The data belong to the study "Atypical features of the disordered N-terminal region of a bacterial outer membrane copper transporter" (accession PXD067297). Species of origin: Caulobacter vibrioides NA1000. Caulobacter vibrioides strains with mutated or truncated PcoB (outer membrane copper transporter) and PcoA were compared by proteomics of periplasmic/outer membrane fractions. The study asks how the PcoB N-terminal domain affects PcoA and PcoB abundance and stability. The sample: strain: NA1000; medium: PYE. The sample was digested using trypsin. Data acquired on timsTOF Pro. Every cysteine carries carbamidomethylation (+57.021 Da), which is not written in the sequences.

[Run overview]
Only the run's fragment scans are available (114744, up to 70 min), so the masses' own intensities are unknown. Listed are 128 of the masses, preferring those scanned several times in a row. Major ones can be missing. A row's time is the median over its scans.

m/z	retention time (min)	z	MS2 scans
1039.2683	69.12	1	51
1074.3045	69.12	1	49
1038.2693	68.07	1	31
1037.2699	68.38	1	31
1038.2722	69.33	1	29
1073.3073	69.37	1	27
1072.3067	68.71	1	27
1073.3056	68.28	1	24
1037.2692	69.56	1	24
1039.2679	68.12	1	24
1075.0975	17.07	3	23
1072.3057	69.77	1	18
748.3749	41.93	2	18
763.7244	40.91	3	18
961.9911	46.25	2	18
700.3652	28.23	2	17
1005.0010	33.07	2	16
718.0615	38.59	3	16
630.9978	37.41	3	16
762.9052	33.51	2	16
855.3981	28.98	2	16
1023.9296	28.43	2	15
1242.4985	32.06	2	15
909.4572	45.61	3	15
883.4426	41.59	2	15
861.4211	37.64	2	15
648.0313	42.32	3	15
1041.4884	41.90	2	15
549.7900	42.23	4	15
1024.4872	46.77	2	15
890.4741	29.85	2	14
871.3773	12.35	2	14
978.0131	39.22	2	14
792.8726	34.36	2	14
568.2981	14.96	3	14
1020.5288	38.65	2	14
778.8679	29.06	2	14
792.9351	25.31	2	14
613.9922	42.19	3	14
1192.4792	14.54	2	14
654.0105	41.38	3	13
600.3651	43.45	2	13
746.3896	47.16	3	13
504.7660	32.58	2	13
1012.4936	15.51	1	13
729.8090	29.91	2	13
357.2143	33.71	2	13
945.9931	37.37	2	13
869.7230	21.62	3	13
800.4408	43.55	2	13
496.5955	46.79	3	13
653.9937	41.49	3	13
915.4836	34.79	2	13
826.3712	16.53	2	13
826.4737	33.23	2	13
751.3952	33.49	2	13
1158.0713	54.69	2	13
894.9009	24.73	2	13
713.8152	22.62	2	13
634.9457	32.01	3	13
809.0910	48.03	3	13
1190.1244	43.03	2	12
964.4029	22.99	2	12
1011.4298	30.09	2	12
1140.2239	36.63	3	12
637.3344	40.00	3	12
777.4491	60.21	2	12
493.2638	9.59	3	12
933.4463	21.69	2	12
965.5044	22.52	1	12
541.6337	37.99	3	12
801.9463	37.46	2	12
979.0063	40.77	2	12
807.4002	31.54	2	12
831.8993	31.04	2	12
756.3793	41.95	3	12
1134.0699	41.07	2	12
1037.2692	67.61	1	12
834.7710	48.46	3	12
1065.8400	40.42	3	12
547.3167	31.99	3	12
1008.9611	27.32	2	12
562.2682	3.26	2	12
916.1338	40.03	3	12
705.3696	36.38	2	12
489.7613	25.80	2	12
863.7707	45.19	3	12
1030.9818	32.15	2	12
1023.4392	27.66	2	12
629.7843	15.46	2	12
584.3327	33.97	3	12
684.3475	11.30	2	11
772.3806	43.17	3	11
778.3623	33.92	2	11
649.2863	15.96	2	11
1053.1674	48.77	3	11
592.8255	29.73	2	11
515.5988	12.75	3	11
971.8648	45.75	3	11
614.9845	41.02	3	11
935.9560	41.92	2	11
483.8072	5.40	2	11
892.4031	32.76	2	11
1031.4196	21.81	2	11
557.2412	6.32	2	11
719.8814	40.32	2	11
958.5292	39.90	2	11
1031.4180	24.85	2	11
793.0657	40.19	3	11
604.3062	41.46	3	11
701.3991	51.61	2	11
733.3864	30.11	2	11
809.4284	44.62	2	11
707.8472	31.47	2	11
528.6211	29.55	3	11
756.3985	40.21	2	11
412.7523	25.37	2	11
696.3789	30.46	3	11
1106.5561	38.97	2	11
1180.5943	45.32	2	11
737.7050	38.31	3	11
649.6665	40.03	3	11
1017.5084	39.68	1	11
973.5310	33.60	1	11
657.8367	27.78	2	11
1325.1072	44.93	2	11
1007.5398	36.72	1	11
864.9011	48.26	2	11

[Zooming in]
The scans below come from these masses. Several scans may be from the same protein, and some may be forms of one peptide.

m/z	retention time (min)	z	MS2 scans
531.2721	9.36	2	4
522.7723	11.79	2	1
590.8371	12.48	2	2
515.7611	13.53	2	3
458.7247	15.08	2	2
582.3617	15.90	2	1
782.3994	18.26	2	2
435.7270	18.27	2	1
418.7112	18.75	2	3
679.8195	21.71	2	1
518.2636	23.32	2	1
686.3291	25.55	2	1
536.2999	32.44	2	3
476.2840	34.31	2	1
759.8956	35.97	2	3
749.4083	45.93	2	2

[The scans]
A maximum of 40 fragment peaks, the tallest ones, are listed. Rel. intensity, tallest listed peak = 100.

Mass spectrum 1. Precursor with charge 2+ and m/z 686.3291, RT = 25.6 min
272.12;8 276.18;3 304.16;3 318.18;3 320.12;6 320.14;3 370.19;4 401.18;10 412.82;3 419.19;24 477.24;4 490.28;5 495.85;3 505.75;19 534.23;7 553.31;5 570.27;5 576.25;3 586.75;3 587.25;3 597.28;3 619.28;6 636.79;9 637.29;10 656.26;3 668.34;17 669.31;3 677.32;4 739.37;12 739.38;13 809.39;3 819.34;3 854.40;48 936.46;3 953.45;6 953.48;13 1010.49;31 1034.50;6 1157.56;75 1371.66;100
Interpretation: VDFGVDADSYKR
P(correct): 99%
Competing matches: none
From: Acetyltransferase domain protein (CCNA_01302, A0A0H3C680)
Fragment assignments:
- int FGV, 304.16
- int DFG, 320.12
- y6 2+, 370.19
- b4-H2O, 401.18
- b4, 419.19
- y8 2+, 477.24
- y9 2+, 505.75
- y4, 553.31
- y10-H2O 2+, 570.27
- y11 2+, 636.79
- y11 2+ 13C, 637.29
- y5, 668.34
- prec-H2O 2+, 677.32
- y6, 739.38
- b8, 819.34
- y7, 854.40
- y8-NH3, 936.46
- y8, 953.48
- y9, 1010.49
- y10, 1157.56
- prec, 1371.66

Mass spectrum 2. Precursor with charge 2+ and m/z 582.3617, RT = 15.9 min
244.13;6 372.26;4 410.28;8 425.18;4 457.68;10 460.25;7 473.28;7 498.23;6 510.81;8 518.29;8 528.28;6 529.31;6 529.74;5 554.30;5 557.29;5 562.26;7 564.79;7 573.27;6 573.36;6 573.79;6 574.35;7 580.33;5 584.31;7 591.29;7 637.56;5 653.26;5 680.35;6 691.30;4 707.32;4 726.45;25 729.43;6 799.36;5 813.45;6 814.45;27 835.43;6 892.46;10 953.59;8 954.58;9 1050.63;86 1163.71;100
Interpretation: IPNLPEKPKK
P(correct): 90%
Competing matches: none
From: NADH-quinone oxidoreductase chain E (nuoE, A0A0H3C808)
Fragment assignments:
- y3, 372.26
- b5-NH3, 518.29
- prec-H2O 2+, 573.36
- y6, 726.45
- y8, 953.59
- y9, 1050.63
- prec, 1163.71

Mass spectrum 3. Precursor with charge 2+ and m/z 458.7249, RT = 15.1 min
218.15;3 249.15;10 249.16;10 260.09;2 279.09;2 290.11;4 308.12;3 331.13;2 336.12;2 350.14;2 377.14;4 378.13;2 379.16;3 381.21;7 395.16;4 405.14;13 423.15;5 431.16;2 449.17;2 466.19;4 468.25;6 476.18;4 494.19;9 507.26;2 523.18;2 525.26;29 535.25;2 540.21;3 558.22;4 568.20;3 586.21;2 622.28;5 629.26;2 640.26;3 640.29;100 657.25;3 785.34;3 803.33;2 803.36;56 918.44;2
Interpretation: LYDGSYAK
P(correct): 99%
Competing matches: none
From: NADH-quinone oxidoreductase chain E (nuoE, A0A0H3C808)
Fragment assignments:
- y2, 218.15
- a2, 249.16
- int DGS, 260.09
- int GSY-H2O, 290.11
- int GSY, 308.12
- int YDG, 336.12
- int GSYA, 379.16
- y3, 381.21
- int YDGS, 423.15
- y4, 468.25
- y5-H2O, 507.26
- y5, 525.26
- y6-H2O, 622.28
- y6, 640.29
- y7-H2O, 785.34
- y7, 803.36

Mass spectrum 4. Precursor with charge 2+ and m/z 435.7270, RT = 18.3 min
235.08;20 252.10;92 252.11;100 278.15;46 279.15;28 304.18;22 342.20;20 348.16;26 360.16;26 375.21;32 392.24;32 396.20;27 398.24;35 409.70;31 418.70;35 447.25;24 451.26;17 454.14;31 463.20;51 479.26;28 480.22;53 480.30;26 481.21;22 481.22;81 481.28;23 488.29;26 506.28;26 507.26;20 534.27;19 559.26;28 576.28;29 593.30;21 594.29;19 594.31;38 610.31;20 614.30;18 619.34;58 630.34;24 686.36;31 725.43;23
Interpretation: NHLDIMK
P(correct): 90%
Competing matches: none
From: DadA-related amino acid oxidase (CCNA_02414, A0A0H3C908)
Fragment assignments:
- b2-NH3, 235.08
- b2, 252.11
- y2, 278.15
- int LDI, 342.20
- b3-NH3, 348.16
- b4-NH3, 463.20
- int HLDI, 479.26
- b4, 480.22
- b5-NH3, 576.28
- b5, 593.30
- y5, 619.34

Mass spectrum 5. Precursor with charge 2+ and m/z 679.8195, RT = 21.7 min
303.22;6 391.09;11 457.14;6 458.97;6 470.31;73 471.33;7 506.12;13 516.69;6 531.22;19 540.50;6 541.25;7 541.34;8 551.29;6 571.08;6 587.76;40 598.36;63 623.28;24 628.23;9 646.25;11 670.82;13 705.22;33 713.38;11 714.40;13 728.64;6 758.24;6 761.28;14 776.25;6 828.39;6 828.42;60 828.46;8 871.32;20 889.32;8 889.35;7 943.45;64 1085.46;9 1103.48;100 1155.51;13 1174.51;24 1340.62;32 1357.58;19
Interpretation: LAACDDDGAPVVR
P(correct): 99%
Competing matches: none
From: DadA-related amino acid oxidase (CCNA_02414, A0A0H3C908)
Fragment assignments:
- int CDD, 391.09
- y4, 470.31
- int CDDD, 506.12
- b5, 531.22
- y5, 541.34
- y11 2+, 587.76
- y6, 598.36
- y12 2+, 623.28
- b6-H2O, 628.23
- b6, 646.25
- prec-H2O 2+, 670.82
- b7, 761.28
- y8, 828.42
- b9-H2O, 871.32
- b9, 889.35
- y9, 943.45
- b11, 1085.46
- y10, 1103.48
- y11, 1174.51

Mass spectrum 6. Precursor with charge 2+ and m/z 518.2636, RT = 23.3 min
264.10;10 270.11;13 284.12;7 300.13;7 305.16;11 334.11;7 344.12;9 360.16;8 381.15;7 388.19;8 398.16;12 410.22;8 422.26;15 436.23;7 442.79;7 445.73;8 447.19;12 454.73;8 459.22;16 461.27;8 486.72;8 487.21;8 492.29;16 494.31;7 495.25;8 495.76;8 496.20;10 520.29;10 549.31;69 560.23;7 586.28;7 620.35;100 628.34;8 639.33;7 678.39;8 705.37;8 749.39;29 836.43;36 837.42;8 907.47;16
Interpretation: GAASEAGAVFR
P(correct): 99%
Competing matches: none
From: DadA-related amino acid oxidase (CCNA_02414, A0A0H3C908)
Fragment assignments:
- y2-NH3, 305.16
- b5-H2O, 398.16
- y9-NH3 2+, 445.73
- a6, 459.22
- b6, 487.21
- y4, 492.29
- y5, 549.31
- y6, 620.35
- y7, 749.39
- y8, 836.43
- y9, 907.47

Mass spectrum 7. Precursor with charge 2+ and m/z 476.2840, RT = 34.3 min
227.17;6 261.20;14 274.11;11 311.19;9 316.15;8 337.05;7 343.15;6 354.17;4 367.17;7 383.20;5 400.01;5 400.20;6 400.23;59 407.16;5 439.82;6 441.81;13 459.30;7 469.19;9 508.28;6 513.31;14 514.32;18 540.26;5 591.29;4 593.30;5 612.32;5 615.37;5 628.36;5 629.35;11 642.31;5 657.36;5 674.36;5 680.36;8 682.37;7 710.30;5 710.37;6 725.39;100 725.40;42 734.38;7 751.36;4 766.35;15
Interpretation: LLPDLPGAR
P(correct): 50%
Competing matches: none
From: Acetyltransferase domain protein (CCNA_01302, A0A0H3C680), if the peptide is right
Fragment assignments:
- b2, 227.17
- y4-NH3, 383.20
- y4, 400.23
- y5, 513.31
- y7, 725.39

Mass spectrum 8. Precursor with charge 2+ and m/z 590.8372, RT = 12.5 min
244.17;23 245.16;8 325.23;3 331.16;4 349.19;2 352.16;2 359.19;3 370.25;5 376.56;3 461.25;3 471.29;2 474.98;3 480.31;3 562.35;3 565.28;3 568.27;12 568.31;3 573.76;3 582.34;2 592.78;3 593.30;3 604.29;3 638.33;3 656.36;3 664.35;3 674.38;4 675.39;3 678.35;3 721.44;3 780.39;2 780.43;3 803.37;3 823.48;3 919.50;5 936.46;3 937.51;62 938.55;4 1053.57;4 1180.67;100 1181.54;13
Interpretation: KGAIHTLTDPK
P(correct): 99%
Competing matches: none
From: NADH-quinone oxidoreductase chain E (nuoE, A0A0H3C808)
Fragment assignments:
- y2, 244.17
- y3, 359.19
- b4, 370.25
- y6-H2O, 656.36
- y6, 674.38
- b7, 721.44
- b9-H2O, 919.50
- b9, 937.51
- prec, 1180.67

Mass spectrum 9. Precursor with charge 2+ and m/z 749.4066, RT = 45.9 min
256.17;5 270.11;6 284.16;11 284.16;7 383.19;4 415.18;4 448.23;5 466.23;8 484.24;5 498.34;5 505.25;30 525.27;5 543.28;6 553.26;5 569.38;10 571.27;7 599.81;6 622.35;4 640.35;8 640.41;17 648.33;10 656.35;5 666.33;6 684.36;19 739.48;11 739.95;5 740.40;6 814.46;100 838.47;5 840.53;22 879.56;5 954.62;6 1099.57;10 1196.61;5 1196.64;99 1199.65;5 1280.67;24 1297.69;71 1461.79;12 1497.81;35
Interpretation: VTTPDGLPLVGWSR
P(correct): 99%
Competing matches: none
From: DadA-related amino acid oxidase (CCNA_02414, A0A0H3C908)
Fragment assignments:
- b3-H2O, 284.16
- int PDGL, 383.19
- int TTPD, 415.18
- y3, 448.23
- y4, 505.25
- b6-H2O, 553.26
- b6, 571.27
- y12-H2O 2+, 640.35
- b7, 684.36
- prec-H2O 2+, 740.40
- y7, 814.46
- y10, 1099.57
- y11, 1196.64
- y12-NH3, 1280.67
- y12, 1297.69
- prec, 1497.81
Likely co-fragmented peptide: ALAADTITVAAPILR, 2+, precursor 748.44. Ions: b3 256.17, b6 543.28, y5 569.38, y6 640.41, y7 739.48, y8 840.53

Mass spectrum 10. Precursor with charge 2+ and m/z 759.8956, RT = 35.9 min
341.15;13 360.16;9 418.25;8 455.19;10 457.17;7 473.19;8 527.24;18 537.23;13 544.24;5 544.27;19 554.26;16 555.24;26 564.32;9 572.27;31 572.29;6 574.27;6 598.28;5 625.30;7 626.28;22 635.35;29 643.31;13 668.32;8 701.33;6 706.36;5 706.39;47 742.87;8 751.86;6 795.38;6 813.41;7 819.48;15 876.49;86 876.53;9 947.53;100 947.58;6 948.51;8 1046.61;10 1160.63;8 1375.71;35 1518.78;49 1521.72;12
Interpretation: AGTENVAGIAAFGAAAK
P(correct): 99%
Competing matches: none
From: Cysteine desulfurase (CCNA_01941, A0A0H3CAQ6)
Fragment assignments:
- b4-H2O, 341.15
- b5-H2O, 455.19
- b5, 473.19
- a6, 544.27
- b6-H2O, 554.26
- b6-NH3, 555.24
- y6, 564.32
- b6, 572.27
- b7-H2O, 625.30
- b7-NH3, 626.28
- y7, 635.35
- b7, 643.31
- y8, 706.39
- b9, 813.41
- y9, 819.48
- y10, 876.49
- y11, 947.53
- y12, 1046.61
- y13, 1160.63
- prec, 1518.78

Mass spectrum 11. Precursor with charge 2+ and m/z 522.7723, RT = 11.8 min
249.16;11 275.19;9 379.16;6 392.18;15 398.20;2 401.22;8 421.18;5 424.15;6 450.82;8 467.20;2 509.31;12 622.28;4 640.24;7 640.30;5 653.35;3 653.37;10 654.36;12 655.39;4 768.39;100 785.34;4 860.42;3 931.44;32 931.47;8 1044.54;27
Relative to scan 3, the neutral mass is about 128.09 Da heavier. Moved by the same mass: that scan's y3 to 509.31 (y4 here), y5 to 653.37 (y6 here), y6 to 768.39 (y7 here), y7 to 931.44 (y8 here).
Interpretation: LYDGSYAKK
P(correct): 99%
Competing matches: none
From: NADH-quinone oxidoreductase chain E (nuoE, A0A0H3C808)
Fragment assignments:
- a2, 249.16
- int GSYA, 379.16
- b3, 392.18
- y4, 509.31
- y6, 653.37
- y7, 768.39
- y8, 931.44
- prec, 1044.54

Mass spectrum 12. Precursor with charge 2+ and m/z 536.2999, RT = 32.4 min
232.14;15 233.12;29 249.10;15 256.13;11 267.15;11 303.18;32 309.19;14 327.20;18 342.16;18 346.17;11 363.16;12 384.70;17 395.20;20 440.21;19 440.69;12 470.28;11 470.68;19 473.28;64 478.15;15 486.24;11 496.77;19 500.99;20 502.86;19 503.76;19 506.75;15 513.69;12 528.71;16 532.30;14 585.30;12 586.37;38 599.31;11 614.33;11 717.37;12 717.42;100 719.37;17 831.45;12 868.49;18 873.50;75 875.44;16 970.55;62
Interpretation: TPGVMLAVGAR
P(correct): 99%
Competing matches: none
From: DadA-related amino acid oxidase (CCNA_02414, A0A0H3C908)
Fragment assignments:
- b3, 256.13
- y3, 303.18
- y5, 473.28
- b5, 486.24
- y6, 586.37
- y9, 873.50
- y10, 970.55

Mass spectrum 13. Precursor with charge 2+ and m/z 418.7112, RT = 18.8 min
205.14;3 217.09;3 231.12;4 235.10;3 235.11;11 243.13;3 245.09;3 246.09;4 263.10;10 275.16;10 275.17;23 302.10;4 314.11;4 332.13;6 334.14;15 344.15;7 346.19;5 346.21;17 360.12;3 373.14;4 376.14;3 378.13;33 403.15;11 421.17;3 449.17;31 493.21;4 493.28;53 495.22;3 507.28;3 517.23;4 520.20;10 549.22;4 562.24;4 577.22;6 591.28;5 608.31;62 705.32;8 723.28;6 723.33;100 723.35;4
Interpretation: LDDFAAGK
P(correct): 99%
Competing matches: none
From: NADH-quinone oxidoreductase chain E (nuoE, A0A0H3C808)
Fragment assignments:
- int DF-CO, 235.11
- int DF, 263.10
- y3, 275.17
- int DFA, 334.14
- b3, 344.15
- y4, 346.21
- int DDF, 378.13
- int DDFA, 449.17
- y5, 493.28
- y6-NH3, 591.28
- y6, 608.31
- y7-H2O, 705.32
- y7, 723.33

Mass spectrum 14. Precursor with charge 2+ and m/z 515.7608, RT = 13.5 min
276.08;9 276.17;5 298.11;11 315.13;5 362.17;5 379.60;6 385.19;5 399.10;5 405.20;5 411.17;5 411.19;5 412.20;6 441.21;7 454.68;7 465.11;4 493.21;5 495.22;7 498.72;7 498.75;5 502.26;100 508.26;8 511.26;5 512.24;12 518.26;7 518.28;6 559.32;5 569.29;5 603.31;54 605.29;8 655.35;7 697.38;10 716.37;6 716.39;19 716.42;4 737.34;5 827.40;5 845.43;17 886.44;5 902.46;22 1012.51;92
Interpretation: QGEITPETR
P(correct): 99%
Competing matches: none
From: DadA-related amino acid oxidase (CCNA_02414, A0A0H3C908)
Fragment assignments:
- y2, 276.17
- b3-NH3, 298.11
- b3, 315.13
- y3, 405.20
- b4-NH3, 411.19
- y4, 502.26
- b5-H2O, 511.26
- b5-NH3, 512.24
- y5, 603.31
- y6, 716.39
- b7-H2O, 737.34
- y7, 845.43
- y8, 902.46

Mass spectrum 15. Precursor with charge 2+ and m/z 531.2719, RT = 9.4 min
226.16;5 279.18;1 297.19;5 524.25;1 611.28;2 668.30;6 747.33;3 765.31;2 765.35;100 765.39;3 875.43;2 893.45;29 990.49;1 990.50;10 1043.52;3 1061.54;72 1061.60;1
Interpretation: APKPGSYEGR
P(correct): 99%
Competing matches: none
From: NADH-quinone oxidoreductase chain E (nuoE, A0A0H3C808)
Fragment assignments:
- int PK, 226.16
- b3-H2O, 279.18
- b3, 297.19
- y4, 524.25
- y5, 611.28
- y6, 668.30
- y7, 765.35
- y8, 893.45
- y9, 990.50
- prec, 1061.54

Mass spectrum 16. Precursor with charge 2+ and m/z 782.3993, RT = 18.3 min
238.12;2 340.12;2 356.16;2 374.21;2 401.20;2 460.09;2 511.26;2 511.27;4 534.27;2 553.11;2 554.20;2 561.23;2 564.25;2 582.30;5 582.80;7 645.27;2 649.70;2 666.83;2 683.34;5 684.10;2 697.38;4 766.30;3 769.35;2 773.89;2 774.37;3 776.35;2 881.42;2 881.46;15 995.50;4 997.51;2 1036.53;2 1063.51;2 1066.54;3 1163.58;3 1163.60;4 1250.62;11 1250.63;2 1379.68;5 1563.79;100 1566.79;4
Interpretation: ALESPANPSSVHAAGR
P(correct): 99%
Competing matches: none
From: Cysteine desulfurase (CCNA_01941, A0A0H3CAQ6)
Fragment assignments:
- y4, 374.21
- b4, 401.20
- y5, 511.27
- y12 2+, 582.30
- y12 2+ 13C, 582.80
- b14 2+, 666.83
- b7, 683.34
- y7, 697.38
- prec-NH3 2+, 773.89
- y9, 881.46
- y10, 995.50
- y11, 1066.54
- y12, 1163.60
- y13, 1250.62
- y14, 1379.68
- prec, 1563.79

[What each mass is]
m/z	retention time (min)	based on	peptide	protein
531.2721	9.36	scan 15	APKPGSYEGR	nuoE
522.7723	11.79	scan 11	LYDGSYAKK	nuoE
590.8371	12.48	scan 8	KGAIHTLTDPK	nuoE
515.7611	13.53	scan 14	QGEITPETR	DadA-related amino acid oxidase (A0A0H3C908)
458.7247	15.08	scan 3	LYDGSYAK	nuoE
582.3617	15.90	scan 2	IPNLPEKPKK	nuoE
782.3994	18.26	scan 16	ALESPANPSSVHAAGR	Cysteine desulfurase (A0A0H3CAQ6)
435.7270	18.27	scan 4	NHLDIMK	DadA-related amino acid oxidase (A0A0H3C908)
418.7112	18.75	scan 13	LDDFAAGK	nuoE
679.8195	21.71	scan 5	LAACDDDGAPVVR	DadA-related amino acid oxidase (A0A0H3C908)
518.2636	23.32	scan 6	GAASEAGAVFR	DadA-related amino acid oxidase (A0A0H3C908)
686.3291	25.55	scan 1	VDFGVDADSYKR	Acetyltransferase domain protein (A0A0H3C680)
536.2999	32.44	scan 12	TPGVMLAVGAR	DadA-related amino acid oxidase (A0A0H3C908)
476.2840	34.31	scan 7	LLPDLPGAR (only a guess)	Acetyltransferase domain protein (A0A0H3C680), if the peptide is right
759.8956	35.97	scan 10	AGTENVAGIAAFGAAAK	Cysteine desulfurase (A0A0H3CAQ6)
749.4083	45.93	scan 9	VTTPDGLPLVGWSR	DadA-related amino acid oxidase (A0A0H3C908)

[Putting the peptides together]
- Scans 2, 3, 8, 11, 13 and 15: 6 peptides of NADH-quinone oxidoreductase chain E (nuoE, A0A0H3C808). These scans cover residues 166-183, 189-208 and 211-220 of its 228 residues.
- Scans 4, 5, 6, 9, 12 and 14: 6 peptides of DadA-related amino acid oxidase (CCNA_02414, A0A0H3C908). These scans cover residues 66-72, 138-148, 183-191, 203-215 and 274-298 of its 338 residues.
- Scans 10 and 16: 2 peptides of Cysteine desulfurase (CCNA_01941, A0A0H3CAQ6). These scans cover residues 29-44 and 233-249 of its 379 residues.